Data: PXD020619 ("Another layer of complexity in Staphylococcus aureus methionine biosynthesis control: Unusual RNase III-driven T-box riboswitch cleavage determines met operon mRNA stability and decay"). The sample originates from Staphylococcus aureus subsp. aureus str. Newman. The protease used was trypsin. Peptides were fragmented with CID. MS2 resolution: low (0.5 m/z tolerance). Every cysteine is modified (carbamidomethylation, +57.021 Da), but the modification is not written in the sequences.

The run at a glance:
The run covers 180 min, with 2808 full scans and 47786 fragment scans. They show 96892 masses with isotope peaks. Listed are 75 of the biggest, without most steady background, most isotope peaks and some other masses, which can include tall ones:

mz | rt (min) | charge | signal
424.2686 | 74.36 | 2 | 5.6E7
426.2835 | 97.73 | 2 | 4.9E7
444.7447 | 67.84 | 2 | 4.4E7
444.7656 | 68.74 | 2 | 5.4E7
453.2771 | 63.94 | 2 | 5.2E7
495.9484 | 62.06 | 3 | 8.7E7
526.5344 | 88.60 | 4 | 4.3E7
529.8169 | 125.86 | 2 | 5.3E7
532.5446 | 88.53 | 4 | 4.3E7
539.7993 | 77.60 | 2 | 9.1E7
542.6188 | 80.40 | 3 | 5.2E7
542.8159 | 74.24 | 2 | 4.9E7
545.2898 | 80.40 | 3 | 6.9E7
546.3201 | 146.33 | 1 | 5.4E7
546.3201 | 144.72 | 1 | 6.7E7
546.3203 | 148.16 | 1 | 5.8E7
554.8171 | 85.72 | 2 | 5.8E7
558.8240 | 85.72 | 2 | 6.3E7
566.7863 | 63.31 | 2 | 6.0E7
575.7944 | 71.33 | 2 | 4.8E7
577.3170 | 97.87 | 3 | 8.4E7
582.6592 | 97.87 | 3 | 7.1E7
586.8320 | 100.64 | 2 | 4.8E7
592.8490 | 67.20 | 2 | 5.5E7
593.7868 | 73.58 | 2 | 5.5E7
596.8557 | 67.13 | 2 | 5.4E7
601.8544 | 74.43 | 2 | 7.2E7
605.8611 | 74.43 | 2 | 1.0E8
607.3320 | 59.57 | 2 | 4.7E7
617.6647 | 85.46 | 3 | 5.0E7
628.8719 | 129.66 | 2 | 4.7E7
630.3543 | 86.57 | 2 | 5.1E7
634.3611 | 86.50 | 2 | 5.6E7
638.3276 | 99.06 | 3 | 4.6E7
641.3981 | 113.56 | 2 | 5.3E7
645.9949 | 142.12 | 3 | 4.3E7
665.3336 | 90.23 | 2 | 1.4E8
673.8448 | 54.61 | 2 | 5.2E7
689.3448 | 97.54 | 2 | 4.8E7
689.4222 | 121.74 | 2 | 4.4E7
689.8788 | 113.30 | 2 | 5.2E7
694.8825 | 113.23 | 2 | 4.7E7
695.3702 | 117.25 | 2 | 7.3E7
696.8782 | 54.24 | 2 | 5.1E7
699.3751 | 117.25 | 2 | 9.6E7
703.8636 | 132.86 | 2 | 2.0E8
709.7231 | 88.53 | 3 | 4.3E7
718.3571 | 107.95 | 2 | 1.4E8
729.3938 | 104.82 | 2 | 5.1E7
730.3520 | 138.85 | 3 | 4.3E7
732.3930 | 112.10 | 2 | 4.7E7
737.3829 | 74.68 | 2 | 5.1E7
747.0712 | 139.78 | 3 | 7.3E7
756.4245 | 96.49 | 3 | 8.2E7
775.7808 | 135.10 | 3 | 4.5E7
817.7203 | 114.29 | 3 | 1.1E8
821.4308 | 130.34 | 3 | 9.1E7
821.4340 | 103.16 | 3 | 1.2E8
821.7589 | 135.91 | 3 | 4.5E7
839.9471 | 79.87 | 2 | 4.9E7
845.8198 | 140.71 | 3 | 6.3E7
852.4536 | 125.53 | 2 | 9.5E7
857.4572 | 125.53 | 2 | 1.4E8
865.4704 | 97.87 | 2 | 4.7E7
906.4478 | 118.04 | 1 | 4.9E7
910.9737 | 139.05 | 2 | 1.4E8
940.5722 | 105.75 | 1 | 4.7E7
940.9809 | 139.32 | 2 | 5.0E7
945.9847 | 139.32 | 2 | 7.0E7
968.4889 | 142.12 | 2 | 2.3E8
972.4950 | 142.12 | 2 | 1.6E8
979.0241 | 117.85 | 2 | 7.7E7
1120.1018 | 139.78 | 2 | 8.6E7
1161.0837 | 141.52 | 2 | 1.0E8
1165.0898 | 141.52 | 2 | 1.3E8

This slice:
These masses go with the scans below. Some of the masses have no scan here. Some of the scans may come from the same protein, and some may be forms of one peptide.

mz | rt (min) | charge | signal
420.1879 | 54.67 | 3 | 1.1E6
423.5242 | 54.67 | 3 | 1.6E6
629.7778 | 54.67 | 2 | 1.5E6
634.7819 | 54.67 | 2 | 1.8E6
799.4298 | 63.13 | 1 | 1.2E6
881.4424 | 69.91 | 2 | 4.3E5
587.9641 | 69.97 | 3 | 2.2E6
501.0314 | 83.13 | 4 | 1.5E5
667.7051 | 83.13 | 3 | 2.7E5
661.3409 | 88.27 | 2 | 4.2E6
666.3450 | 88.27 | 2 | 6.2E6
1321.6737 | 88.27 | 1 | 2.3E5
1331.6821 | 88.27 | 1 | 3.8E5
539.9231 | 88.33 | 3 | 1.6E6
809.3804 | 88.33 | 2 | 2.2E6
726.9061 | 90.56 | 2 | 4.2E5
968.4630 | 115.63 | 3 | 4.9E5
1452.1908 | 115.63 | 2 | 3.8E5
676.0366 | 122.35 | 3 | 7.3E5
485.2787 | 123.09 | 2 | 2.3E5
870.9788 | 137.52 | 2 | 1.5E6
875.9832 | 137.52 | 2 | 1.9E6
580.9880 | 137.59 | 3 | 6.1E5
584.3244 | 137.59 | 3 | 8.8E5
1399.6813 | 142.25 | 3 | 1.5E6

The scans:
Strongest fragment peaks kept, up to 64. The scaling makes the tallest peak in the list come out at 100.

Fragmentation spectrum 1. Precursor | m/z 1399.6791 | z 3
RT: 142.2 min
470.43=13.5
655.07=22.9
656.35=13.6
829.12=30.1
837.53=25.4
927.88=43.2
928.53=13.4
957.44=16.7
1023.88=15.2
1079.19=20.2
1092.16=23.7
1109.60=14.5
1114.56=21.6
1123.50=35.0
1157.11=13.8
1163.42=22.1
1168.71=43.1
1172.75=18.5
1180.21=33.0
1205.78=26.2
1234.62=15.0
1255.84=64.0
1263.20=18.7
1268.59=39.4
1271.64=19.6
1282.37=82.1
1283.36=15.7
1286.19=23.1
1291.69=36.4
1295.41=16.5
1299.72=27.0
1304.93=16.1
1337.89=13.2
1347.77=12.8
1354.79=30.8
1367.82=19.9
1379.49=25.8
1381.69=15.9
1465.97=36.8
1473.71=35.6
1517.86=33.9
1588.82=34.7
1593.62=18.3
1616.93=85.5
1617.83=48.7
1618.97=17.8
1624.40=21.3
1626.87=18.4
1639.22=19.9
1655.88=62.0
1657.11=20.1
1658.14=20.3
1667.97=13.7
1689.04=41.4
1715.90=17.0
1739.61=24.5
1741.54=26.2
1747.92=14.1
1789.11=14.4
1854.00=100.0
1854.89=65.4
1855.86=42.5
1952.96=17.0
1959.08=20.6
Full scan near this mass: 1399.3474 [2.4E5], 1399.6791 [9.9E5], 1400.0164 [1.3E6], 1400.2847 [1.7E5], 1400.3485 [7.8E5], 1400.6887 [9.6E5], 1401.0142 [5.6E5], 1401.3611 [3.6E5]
Possible sequences: {"NIVTEYQDALRDVVATGVQN[Deamidated]GVPTPGFSSSINYYDSYR": "favoured", "NIVTEYQDALRDVVATGVQ[Deamidated]NGVPTPGFSSSINYYDSYR": "outside chance"}
From: 6-phosphogluconate dehydrogenase, decarboxylating (gnd, P63334), if the peptide is right
What each peak is under the best match:
mz,ion
1354.79,y11+
1655.88,y14+
1854.00,y16+
927.88,y16++
1952.96,y17+
1255.84,y23++
1079.19,y30+++
1517.86,b13+
1616.93,b14+
1789.11,b16+
1123.50,b21++
1172.75,b22++
1271.64,b24++
1465.97,b28++
1747.92,b33++
1617.83,b14+ iso1
1854.89,y16+ iso1

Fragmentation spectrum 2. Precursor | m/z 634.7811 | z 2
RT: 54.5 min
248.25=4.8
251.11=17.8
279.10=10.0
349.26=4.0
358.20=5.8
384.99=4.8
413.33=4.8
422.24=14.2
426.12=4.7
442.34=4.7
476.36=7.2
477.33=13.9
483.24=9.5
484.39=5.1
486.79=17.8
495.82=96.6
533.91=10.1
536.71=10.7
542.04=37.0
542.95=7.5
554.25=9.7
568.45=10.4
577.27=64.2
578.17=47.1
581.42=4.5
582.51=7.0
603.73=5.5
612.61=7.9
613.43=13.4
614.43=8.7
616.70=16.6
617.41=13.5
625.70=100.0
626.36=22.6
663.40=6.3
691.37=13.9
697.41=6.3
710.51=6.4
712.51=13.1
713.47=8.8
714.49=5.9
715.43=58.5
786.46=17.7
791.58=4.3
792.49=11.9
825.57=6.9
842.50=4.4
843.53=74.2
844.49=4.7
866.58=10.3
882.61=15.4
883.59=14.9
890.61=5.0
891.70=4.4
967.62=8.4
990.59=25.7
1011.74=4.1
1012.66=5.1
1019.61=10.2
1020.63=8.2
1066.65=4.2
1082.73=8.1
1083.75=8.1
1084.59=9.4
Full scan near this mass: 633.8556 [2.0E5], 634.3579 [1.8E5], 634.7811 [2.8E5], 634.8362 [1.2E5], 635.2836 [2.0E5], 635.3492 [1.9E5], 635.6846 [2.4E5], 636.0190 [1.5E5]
Possible sequences: {"DYFGAHTYER[Label:13C(6)15N(4)]": "secure"}
From: 6-phosphogluconate dehydrogenase, decarboxylating (gnd, P63334)
What each peak is:
mz,ion
477.33,y3+
715.43,y5+
358.20,y5++
786.46,y6+
843.53,y7+
422.24,y7++
990.59,y8+
495.82,y8++
577.27,y9++
279.10,b2+
426.12,b3+
483.24,b4+
554.25,b5+
691.37,b6+
792.49,b7+
1084.59,b9+
697.41,y5-H2O+
349.26,y5-H2O++
825.57,y7-H2O+
413.33,y7-H2O++
568.45,y9-H2O++
1066.65,b9-H2O+
251.11,a2+
663.40,a6+
625.70,precursor-H2O++
844.49,y7+ iso1

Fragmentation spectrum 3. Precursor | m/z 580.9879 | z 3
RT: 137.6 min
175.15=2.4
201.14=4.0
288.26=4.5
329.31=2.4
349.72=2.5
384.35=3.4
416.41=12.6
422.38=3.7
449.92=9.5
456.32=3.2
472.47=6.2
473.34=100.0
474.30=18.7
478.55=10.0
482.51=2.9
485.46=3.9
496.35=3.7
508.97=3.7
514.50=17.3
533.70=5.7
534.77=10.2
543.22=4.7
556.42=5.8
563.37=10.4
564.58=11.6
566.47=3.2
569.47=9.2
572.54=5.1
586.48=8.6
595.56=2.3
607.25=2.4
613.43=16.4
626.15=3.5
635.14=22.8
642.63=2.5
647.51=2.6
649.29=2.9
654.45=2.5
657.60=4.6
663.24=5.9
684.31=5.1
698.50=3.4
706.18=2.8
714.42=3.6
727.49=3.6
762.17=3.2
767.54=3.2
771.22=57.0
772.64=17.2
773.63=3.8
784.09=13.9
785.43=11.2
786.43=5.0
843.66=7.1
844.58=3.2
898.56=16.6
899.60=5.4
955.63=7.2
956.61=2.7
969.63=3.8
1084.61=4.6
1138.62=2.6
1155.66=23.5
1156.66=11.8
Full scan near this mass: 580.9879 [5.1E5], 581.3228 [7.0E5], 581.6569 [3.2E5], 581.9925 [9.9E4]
Possible sequences: {"LSPSEVTAIADALGQLR": "secure"}
From: UPF0435 protein SAV1880 (SAV1880, Q99T01)
What each peak is:
mz,ion
175.15,y1+
288.26,y2+
416.41,y3+
473.34,y4+
586.48,y5+
657.60,y6+
329.31,y6++
772.64,y7+
843.66,y8+
422.38,y8++
771.22,y15++
201.14,b2+
613.43,b6+
714.42,b7+
785.43,b8+
898.56,b9+
449.92,b9++
969.63,b10+
485.46,b10++
1084.61,b11+
1155.66,b12+
635.14,b13++
727.49,b15++
784.09,b16++
456.32,y4-NH3+
496.35,b5-H2O+
767.54,b8-H2O+
384.35,b8-H2O++
654.45,b14-H2O++
514.50,y10++ or b5+
569.47,y5-NH3+ or b12-H2O++
474.30,y4+ iso1
773.63,y7+ iso1
786.43,b8+ iso1
844.58,y8+ iso1
899.60,b9+ iso1
1156.66,b12+ iso1

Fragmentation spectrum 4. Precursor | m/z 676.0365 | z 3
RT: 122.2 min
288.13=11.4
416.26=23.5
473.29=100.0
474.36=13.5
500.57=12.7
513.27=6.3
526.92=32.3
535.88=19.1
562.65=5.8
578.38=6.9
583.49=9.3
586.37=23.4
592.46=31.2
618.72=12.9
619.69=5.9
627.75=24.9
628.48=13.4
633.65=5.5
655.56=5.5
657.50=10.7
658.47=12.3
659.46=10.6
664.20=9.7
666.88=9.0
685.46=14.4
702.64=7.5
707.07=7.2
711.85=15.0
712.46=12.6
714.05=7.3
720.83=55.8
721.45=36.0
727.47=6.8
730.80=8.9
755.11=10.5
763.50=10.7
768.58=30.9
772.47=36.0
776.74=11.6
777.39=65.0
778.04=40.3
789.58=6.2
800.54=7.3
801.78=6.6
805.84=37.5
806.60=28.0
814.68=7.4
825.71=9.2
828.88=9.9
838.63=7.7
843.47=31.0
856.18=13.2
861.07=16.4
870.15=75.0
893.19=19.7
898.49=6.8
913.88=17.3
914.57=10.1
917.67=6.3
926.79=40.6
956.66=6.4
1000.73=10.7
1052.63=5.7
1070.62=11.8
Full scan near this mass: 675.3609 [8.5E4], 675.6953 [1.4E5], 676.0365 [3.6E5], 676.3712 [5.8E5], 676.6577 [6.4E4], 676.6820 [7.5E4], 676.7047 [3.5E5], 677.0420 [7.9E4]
Compared with scan 3, the neutral mass is about 285.15 Da heavier. The peaks in common include that scan's y2+, y3+, y4+, y5+, y6+, y7+ and y8+. Shifted by that mass, divided by the ion's charge: scan 3's b6+ to 898.49 (b8+ here), b8+ to 1070.62 (b10+ here), b9++ to 592.46 (b11++ here), b10++ to 627.75 (b12++ here), b13++ to 777.39 (b15++ here).
Possible sequences: {"ERLSPSEVTAIADALGQLR": "secure"}
From: UPF0435 protein SAV1880 (SAV1880, Q99T01)
What each peak is:
mz,ion
288.13,y2+
416.26,y3+
473.29,y4+
586.37,y5+
657.50,y6+
772.47,y7+
843.47,y8+
956.66,y9+
814.68,y16++
898.49,b8+
500.57,b9++
1070.62,b10+
535.88,b10++
592.46,b11++
627.75,b12++
685.46,b13++
720.83,b14++
777.39,b15++
805.84,b16++
870.15,b17++
926.79,b18++
1052.63,b10-H2O+
526.92,b10-H2O++
711.85,b14-H2O++
768.58,b15-H2O++
861.07,b17-H2O++
917.67,b18-H2O++
583.49,b11-H2O++ or b5+
474.36,y4+ iso1

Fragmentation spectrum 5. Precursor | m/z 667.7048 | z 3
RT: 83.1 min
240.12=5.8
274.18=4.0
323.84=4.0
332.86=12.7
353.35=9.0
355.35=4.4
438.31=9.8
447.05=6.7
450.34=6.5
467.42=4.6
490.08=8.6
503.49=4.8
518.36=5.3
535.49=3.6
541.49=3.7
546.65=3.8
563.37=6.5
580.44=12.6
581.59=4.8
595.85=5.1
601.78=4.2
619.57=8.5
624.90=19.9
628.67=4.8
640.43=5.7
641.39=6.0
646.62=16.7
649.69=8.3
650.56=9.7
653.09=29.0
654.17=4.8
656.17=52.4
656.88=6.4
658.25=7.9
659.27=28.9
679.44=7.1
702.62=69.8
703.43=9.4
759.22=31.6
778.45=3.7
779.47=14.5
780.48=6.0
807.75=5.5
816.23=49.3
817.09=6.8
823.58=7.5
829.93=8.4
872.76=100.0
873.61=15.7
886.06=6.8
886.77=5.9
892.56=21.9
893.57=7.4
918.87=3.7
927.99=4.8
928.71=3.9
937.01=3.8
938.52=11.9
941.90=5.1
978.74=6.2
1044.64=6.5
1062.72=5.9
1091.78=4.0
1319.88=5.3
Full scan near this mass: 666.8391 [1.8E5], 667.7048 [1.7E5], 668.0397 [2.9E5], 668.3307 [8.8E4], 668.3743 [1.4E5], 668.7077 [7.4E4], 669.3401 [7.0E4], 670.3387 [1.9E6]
Possible sequences: {"EKLNIVNQGLLDPEKYK": "secure"}
From: UPF0435 protein SAV1880 (SAV1880, Q99T01)
What each peak is:
mz,ion
438.31,y3+
332.86,y5++
779.47,y6+
892.56,y7+
503.49,y8++
1062.72,y9+
595.85,y10++
653.09,y11++
702.62,y12++
759.22,y13++
816.23,y14++
872.76,y15++
624.90,y16+++
1044.64,y9-H2O+
240.12,b2-H2O+
353.35,b3-H2O+
467.42,b4-H2O+
580.44,b5-H2O+
679.44,b6-H2O+
490.08,b9-H2O++
1319.88,b12-H2O+
581.59,b5-H2O+ iso1
780.48,y6+ iso1
893.57,y7+ iso1

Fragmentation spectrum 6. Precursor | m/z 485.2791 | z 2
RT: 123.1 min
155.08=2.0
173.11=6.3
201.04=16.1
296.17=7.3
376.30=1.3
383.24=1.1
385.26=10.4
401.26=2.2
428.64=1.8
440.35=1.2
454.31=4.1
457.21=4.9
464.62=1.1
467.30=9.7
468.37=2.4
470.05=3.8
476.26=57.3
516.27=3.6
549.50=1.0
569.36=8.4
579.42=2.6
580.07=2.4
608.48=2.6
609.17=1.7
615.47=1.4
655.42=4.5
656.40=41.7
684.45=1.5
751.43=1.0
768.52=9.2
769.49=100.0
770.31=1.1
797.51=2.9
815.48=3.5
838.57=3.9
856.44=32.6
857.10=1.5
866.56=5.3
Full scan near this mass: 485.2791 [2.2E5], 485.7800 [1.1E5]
Possible sequences: {"LSLSDWLK[Label:13C(6)15N(2)]": "secure"}
From: NmrA-like domain-containing protein (NWMN_2475, A0A0H3KAP5)
What each peak is:
mz,ion
454.31,y3+
569.36,y4+
656.40,y5+
769.49,y6+
385.26,y6++
856.44,y7+
201.04,b2+
401.26,b4+
516.27,b5+
815.48,b7+
751.43,y6-H2O+
838.57,y7-H2O+
296.17,b3-H2O+
383.24,b4-H2O+
797.51,b7-H2O+
173.11,a2+
476.26,precursor-H2O++
770.31,y6+ iso1

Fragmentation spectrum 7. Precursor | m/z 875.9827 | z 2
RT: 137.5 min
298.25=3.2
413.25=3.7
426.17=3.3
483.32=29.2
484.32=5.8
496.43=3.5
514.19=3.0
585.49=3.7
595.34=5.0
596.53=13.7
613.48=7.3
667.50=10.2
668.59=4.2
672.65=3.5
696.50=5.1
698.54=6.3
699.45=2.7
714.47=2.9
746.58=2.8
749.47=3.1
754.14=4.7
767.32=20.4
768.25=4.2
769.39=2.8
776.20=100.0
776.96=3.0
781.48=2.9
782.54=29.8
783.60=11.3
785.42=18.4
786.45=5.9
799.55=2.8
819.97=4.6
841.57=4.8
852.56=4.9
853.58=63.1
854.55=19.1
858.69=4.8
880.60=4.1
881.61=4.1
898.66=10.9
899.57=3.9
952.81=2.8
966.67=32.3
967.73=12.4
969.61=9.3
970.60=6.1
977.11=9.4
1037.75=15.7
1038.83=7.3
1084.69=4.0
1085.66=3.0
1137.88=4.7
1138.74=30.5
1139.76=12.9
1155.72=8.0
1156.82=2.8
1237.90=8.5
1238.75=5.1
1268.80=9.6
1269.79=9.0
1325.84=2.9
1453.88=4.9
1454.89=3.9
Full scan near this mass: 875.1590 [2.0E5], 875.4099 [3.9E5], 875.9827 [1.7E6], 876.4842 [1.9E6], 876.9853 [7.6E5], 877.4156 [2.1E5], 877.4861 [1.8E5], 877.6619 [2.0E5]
Relative to scan 3, the neutral mass is about 10.01 Da heavier. The peaks in common include scan 3's b6+, b7+, b8+, b9+, b10+, b11+ and b12+. Moved by the same mass: that scan's y4+ to 483.32, y5+ to 596.53, y6+ to 667.50, y7+ to 782.54, y8+ to 853.58.
Possible sequences: {"LSPSEVTAIADALGQLR[Label:13C(6)15N(4)]": "secure"}
From: UPF0435 protein SAV1880 (SAV1880, Q99T01)
What each peak is:
mz,ion
483.32,y4+
596.53,y5+
667.50,y6+
782.54,y7+
853.58,y8+
966.67,y9+
1037.75,y10+
1138.74,y11+
1237.90,y12+
776.20,y15++
613.48,b6+
714.47,b7+
785.42,b8+
898.66,b9+
969.61,b10+
1084.69,b11+
1155.72,b12+
1268.80,b13+
1325.84,b14+
496.43,b5-H2O+
595.34,b6-H2O+
696.50,b7-H2O+
880.60,b9-H2O+
585.49,a6+
484.32,y4+ iso1
668.59,y6+ iso1
783.60,y7+ iso1
786.45,b8+ iso1
854.55,y8+ iso1
899.57,b9+ iso1
967.73,y9+ iso1
970.60,b10+ iso1
1038.83,y10+ iso1
1085.66,b11+ iso1
1139.76,y11+ iso1
1156.82,b12+ iso1
1238.75,y12+ iso1
1269.79,b13+ iso1

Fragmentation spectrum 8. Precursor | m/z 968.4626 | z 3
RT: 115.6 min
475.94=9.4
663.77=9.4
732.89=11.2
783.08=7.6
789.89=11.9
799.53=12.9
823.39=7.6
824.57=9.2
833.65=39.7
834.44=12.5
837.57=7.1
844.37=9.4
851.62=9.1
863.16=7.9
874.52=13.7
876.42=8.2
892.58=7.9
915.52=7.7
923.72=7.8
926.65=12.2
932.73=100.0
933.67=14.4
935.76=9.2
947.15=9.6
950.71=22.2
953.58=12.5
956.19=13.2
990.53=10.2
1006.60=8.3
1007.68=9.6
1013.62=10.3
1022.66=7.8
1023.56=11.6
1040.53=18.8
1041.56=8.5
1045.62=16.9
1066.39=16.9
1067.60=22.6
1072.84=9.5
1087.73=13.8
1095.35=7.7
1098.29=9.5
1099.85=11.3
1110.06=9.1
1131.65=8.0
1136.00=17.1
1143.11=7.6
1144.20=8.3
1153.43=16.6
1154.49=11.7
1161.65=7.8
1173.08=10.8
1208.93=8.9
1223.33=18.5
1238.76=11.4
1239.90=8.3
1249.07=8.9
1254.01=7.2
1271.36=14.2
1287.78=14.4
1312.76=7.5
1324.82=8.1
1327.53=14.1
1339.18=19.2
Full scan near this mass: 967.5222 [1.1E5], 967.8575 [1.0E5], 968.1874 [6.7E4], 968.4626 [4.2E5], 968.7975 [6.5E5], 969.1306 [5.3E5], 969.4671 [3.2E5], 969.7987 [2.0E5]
Possible sequences: {"DVVATGVQNGVPTPGFSSSINYYDSYR[Label:13C(6)15N(4)]": "uncertain"}
From: 6-phosphogluconate dehydrogenase, decarboxylating (gnd, P63334), if the peptide is right
What each peak is:
mz,ion
876.42,y6+
990.53,y7+
833.65,y14++
932.73,y16++
1067.60,y19++
1131.65,y20++
1040.53,b11+
1238.76,b13+
1022.66,b11-H2O+
1023.56,b11-NH3+
1041.56,b11+ iso1
1239.90,b13+ iso1

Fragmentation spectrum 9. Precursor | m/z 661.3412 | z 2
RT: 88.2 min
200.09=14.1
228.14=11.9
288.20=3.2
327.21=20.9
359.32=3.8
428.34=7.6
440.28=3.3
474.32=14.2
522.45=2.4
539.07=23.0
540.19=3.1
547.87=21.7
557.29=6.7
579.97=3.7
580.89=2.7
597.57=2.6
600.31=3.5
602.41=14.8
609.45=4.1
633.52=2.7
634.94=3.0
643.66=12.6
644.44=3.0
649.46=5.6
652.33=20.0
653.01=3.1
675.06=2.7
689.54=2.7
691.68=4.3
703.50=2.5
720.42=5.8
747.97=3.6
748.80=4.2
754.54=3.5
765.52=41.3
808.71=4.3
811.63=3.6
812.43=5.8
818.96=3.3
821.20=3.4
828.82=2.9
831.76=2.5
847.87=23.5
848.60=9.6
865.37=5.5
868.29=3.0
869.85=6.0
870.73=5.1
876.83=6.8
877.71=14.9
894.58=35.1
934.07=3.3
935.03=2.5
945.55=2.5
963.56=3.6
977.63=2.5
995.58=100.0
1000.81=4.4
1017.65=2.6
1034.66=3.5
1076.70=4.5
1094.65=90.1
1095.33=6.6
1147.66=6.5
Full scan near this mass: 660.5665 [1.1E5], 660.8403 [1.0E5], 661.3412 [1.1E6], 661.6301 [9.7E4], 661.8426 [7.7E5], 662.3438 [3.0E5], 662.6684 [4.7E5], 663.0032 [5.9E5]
Possible sequences: {"NIVTEYQDALR": "secure"}
From: 6-phosphogluconate dehydrogenase, decarboxylating (gnd, P63334)
What each peak is:
mz,ion
288.20,y2+
359.32,y3+
474.32,y4+
602.41,y5+
765.52,y6+
894.58,y7+
995.58,y8+
1094.65,y9+
547.87,y9++
228.14,b2+
327.21,b3+
428.34,b4+
557.29,b5+
720.42,b6+
848.60,b7+
963.56,b8+
1034.66,b9+
1147.66,b10+
977.63,y8-H2O+
1076.70,y9-H2O+
539.07,y9-H2O++
703.50,b6-NH3+
945.55,b8-H2O+
200.09,a2+
652.33,precursor-H2O++

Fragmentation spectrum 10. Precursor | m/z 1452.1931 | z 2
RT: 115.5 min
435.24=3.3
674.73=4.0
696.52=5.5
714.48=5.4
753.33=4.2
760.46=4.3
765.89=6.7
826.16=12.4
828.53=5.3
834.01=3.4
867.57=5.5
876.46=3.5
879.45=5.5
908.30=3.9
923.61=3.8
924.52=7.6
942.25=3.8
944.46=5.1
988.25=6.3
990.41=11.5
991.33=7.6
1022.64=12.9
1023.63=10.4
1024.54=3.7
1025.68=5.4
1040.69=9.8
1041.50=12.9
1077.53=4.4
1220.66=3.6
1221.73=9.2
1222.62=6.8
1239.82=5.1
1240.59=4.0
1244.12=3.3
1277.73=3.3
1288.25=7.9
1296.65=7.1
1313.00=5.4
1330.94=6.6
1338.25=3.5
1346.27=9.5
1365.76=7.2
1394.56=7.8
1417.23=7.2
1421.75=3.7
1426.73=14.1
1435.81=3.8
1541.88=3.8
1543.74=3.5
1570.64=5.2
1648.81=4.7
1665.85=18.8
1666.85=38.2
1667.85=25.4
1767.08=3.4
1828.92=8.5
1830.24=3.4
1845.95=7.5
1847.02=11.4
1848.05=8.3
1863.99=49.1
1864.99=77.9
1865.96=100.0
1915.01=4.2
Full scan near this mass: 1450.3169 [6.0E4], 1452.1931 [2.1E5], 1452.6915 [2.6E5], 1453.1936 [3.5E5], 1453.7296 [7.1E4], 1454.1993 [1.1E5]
Possible sequences: {"DVVATGVQNGVPTPGFSSSINYYDSYR[Label:13C(6)15N(4)]": "probable"}
From: 6-phosphogluconate dehydrogenase, decarboxylating (gnd, P63334)
What each peak is:
mz,ion
435.24,y3+
876.46,y6+
990.41,y7+
1277.73,y10+
1665.85,y14+
1767.08,y15+
1863.99,y16+
1040.69,b11+
696.52,y5-NH3+
1648.81,y14-NH3+
1845.95,y16-H2O+
1847.02,y16-NH3+
753.33,b8-NH3+
867.57,b9-NH3+
923.61,b10-H2O+
924.52,b10-NH3+
1022.64,b11-H2O+
1220.66,b13-H2O+
1221.73,b13-NH3+
991.33,y7+ iso1
1222.62,b13-NH3+ iso1
1848.05,y16-NH3+ iso1

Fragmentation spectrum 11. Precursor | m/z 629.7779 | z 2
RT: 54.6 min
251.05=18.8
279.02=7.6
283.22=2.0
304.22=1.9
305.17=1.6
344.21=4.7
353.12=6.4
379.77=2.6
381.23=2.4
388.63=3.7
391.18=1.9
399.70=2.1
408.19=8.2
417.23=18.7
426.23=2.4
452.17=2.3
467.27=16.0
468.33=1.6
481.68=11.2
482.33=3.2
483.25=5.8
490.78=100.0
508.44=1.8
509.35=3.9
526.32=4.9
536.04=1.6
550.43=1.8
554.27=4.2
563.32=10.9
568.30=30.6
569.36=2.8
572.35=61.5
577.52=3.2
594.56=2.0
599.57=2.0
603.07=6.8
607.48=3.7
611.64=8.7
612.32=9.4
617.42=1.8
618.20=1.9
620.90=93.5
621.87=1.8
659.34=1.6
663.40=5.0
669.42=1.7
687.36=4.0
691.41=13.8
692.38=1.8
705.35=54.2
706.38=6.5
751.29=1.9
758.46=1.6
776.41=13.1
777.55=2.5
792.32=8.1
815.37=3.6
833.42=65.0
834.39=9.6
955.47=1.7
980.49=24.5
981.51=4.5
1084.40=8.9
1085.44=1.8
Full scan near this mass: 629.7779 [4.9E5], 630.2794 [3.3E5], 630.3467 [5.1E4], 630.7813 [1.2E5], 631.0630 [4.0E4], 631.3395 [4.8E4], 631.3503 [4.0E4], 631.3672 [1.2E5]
Against scan 2, this peptide measures about 10.01 Da lighter. The peaks in common include scan 2's b2+, b3+, b4+, b5+, b6+, b7+ and b9+. Shifted by that mass, divided by the ion's charge: scan 2's y3+ to 467.27, y5+ to 705.35, y5++ to 353.12, y6+ to 776.41, y7+ to 833.42.
Possible sequences: {"DYFGAHTYER": "secure"}
From: 6-phosphogluconate dehydrogenase, decarboxylating (gnd, P63334)
What each peak is:
mz,ion
304.22,y2+
467.27,y3+
568.30,y4+
705.35,y5+
353.12,y5++
776.41,y6+
388.63,y6++
833.42,y7+
417.23,y7++
980.49,y8+
490.78,y8++
572.35,y9++
279.02,b2+
426.23,b3+
483.25,b4+
554.27,b5+
691.41,b6+
792.32,b7+
955.47,b8+
1084.40,b9+
687.36,y5-H2O+
344.21,y5-H2O++
815.37,y7-H2O+
481.68,y8-H2O++
563.32,y9-H2O++
408.19,b3-H2O+
251.05,a2+
526.32,a5+
663.40,a6+
620.90,precursor-H2O++
468.33,y3+ iso1
569.36,y4+ iso1
692.38,b6+ iso1
706.38,y5+ iso1
777.55,y6+ iso1
834.39,y7+ iso1
981.51,y8+ iso1
1085.44,b9+ iso1

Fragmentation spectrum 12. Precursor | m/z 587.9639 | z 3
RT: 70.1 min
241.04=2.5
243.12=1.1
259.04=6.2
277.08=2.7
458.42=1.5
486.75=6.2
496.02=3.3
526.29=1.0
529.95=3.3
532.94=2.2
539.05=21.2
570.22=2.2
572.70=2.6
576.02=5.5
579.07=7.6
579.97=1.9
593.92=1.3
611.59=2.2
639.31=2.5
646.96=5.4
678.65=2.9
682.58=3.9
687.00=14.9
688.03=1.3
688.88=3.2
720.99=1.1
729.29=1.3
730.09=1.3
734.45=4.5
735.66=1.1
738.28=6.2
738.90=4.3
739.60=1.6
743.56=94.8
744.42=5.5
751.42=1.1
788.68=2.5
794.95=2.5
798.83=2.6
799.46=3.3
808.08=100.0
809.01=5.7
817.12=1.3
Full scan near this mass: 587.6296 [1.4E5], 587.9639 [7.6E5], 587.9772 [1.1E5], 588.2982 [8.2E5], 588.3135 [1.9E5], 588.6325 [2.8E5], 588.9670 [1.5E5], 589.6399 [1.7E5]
Possible sequences: {"K[Label:13C(6)15N(2)]DK[Label:13C(6)15N(2)]EGVFHTQWIEE": "secure"}
From: 6-phosphogluconate dehydrogenase, decarboxylating (gnd, P63334)
What each peak is:
mz,ion
277.08,y2+
529.95,b9++
687.00,b11++
743.56,b12++
808.08,b13++
539.05,b13+++

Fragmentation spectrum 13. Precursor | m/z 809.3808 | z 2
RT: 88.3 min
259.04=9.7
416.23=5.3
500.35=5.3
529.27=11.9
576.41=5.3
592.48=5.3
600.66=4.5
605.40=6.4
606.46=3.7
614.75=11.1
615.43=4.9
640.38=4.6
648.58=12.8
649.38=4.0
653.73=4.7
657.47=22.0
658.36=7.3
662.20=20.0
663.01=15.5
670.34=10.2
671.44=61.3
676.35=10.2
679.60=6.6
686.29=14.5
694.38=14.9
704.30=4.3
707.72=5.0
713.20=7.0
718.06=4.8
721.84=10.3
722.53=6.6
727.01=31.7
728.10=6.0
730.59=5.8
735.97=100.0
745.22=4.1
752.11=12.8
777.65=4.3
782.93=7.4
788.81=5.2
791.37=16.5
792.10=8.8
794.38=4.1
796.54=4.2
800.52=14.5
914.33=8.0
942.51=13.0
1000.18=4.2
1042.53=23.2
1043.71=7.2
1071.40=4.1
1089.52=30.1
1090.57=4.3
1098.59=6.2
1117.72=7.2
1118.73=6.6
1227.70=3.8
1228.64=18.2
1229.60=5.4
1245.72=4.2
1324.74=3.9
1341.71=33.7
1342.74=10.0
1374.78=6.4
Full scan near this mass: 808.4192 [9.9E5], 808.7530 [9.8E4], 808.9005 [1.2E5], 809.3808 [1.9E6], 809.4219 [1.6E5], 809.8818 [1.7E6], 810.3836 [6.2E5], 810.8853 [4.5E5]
Possible sequences: {"DKEGVFHTQWIEE": "secure"}
From: 6-phosphogluconate dehydrogenase, decarboxylating (gnd, P63334)
What each peak is:
mz,ion
576.41,y4+
704.30,y5+
942.51,y7+
1089.52,y8+
1245.72,y10+
1374.78,y11+
752.11,y12++
529.27,b5+
676.35,b6+
914.33,b8+
1042.53,b9+
1228.64,b10+
1341.71,b11+
671.44,b11++
735.97,b12++
259.04,y2-H2O+
686.29,y5-H2O+
1227.70,y10-H2O+
1324.74,b11-NH3+
727.01,b12-H2O++
800.52,precursor-H2O++
1043.71,b9+ iso1
1090.57,y8+ iso1
1229.60,b10+ iso1
1342.74,b11+ iso1

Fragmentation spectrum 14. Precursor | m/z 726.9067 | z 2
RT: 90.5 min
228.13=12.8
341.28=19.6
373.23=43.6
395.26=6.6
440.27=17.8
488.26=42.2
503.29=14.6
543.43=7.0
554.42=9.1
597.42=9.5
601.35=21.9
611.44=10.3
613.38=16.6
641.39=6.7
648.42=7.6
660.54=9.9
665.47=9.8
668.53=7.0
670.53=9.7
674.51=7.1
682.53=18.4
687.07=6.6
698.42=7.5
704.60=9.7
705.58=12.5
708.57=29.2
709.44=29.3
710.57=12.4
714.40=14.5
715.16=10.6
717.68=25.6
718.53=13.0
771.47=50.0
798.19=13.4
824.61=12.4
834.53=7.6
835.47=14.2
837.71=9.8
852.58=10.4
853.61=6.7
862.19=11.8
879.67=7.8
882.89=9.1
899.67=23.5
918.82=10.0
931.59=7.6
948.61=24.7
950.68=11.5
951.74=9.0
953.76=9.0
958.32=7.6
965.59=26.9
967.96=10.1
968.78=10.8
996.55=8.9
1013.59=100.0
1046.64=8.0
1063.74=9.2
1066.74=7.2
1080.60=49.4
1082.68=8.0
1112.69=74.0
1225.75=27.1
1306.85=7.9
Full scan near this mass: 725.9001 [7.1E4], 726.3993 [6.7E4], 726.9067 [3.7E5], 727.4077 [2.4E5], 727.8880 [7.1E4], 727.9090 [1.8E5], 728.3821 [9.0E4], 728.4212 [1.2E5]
Possible sequences: {"LNIVNQGLLDPEK": "secure"}
From: UPF0435 protein SAV1880 (SAV1880, Q99T01)
What each peak is:
mz,ion
373.23,y3+
488.26,y4+
601.35,y5+
714.40,y6+
771.47,y7+
1013.59,y9+
1112.69,y10+
1225.75,y11+
613.38,y11++
670.53,y12++
228.13,b2+
341.28,b3+
440.27,b4+
554.42,b5+
682.53,b6+
852.58,b8+
965.59,b9+
1080.60,b10+
1306.85,b12+
996.55,y9-NH3+
665.47,b6-NH3+
834.53,b8-H2O+
835.47,b8-NH3+
948.61,b9-NH3+
853.61,b8+ iso1

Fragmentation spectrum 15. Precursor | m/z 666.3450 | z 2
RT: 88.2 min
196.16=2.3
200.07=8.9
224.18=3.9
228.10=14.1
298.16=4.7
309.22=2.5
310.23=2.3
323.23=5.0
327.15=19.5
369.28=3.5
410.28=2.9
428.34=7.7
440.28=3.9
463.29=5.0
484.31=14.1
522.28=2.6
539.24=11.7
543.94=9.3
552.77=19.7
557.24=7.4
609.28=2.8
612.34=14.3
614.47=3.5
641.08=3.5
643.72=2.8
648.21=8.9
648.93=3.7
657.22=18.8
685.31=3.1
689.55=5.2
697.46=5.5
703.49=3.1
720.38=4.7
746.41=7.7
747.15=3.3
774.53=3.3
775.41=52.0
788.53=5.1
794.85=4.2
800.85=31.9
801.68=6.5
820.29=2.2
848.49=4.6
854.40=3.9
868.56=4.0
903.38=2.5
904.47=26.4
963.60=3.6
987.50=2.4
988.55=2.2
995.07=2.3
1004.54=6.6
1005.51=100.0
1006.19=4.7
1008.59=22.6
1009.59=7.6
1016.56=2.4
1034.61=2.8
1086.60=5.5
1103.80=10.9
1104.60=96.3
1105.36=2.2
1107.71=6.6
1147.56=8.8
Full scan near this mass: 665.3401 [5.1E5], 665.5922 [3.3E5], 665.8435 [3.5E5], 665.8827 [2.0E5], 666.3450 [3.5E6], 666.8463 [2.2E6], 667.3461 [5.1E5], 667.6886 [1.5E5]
Against scan 9, this peptide measures about 10.01 Da heavier. Shared peaks include that scan's b3+, b4+, b5+, b6+, b7+, b8+, b9+ and b10+. Moved by the same mass: that scan's y2+ to 298.16, y3+ to 369.28, y4+ to 484.31, y5+ to 612.34, y6+ to 775.41.
Possible sequences: {"NIVTEYQDALR[Label:13C(6)15N(4)]": "secure"}
From: 6-phosphogluconate dehydrogenase, decarboxylating (gnd, P63334)
What each peak is:
mz,ion
298.16,y2+
369.28,y3+
484.31,y4+
612.34,y5+
775.41,y6+
904.47,y7+
1005.51,y8+
1104.60,y9+
552.77,y9++
228.10,b2+
327.15,b3+
428.34,b4+
557.24,b5+
720.38,b6+
848.49,b7+
963.60,b8+
1034.61,b9+
1147.56,b10+
987.50,y8-H2O+
1086.60,y9-H2O+
543.94,y9-H2O++
309.22,b3-H2O+
410.28,b4-H2O+
539.24,b5-H2O+
1016.56,b9-H2O+
200.07,a2+
657.22,precursor-H2O++

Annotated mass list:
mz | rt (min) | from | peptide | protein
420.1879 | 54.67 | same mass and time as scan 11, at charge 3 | DYFGAHTYER | gnd
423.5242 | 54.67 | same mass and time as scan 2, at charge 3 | DYFGAHTYER[Label:13C(6)15N(4)] | gnd
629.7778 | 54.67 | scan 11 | DYFGAHTYER | gnd
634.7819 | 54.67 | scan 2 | DYFGAHTYER[Label:13C(6)15N(4)] | gnd
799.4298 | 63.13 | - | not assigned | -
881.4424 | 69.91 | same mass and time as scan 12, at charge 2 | K[Label:13C(6)15N(2)]DK[Label:13C(6)15N(2)]EGVFHTQWIEE | gnd
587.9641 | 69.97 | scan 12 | K[Label:13C(6)15N(2)]DK[Label:13C(6)15N(2)]EGVFHTQWIEE | gnd
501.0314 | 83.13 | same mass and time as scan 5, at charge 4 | EKLNIVNQGLLDPEKYK | SAV1880
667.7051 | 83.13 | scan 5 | EKLNIVNQGLLDPEKYK | SAV1880
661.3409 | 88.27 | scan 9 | NIVTEYQDALR | gnd
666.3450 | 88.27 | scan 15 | NIVTEYQDALR[Label:13C(6)15N(4)] | gnd
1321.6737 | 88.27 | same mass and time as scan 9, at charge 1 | NIVTEYQDALR | gnd
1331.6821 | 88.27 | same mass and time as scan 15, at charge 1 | NIVTEYQDALR[Label:13C(6)15N(4)] | gnd
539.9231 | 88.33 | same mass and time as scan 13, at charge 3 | DKEGVFHTQWIEE | gnd
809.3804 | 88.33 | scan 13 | DKEGVFHTQWIEE | gnd
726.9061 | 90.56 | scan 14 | LNIVNQGLLDPEK | SAV1880
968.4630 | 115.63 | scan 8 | DVVATGVQNGVPTPGFSSSINYYDSYR[Label:13C(6)15N(4)] (uncertain) | gnd, if the peptide is right
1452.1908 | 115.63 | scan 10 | DVVATGVQNGVPTPGFSSSINYYDSYR[Label:13C(6)15N(4)] | gnd
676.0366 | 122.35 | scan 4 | ERLSPSEVTAIADALGQLR | SAV1880
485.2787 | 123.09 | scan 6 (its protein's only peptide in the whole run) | LSLSDWLK[Label:13C(6)15N(2)] | NmrA-like domain-containing protein (A0A0H3KAP5) (rests on one peptide)
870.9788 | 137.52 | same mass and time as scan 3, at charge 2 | LSPSEVTAIADALGQLR | SAV1880
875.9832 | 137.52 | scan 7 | LSPSEVTAIADALGQLR[Label:13C(6)15N(4)] | SAV1880
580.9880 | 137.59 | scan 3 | LSPSEVTAIADALGQLR | SAV1880
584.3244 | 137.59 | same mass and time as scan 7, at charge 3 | LSPSEVTAIADALGQLR[Label:13C(6)15N(4)] | SAV1880
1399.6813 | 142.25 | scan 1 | NIVTEYQDALRDVVATGVQN[Deamidated]GVPTPGFSSSINYYDSYR (uncertain) | gnd, if the peptide is right

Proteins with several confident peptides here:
- Scans 2, 9, 10, 11, 12, 13 and 15: 5 peptides of 6-phosphogluconate dehydrogenase, decarboxylating (gnd, P63334). These scans cover residues 394-431 and 445-468 of its 468 residues. Scans 1 and 8 may belong here too.
- Scans 3, 4, 5, 7 and 14: 4 peptides of UPF0435 protein SAV1880 (SAV1880, Q99T01). These scans cover residues 14-30 and 48-66 of its 68 residues.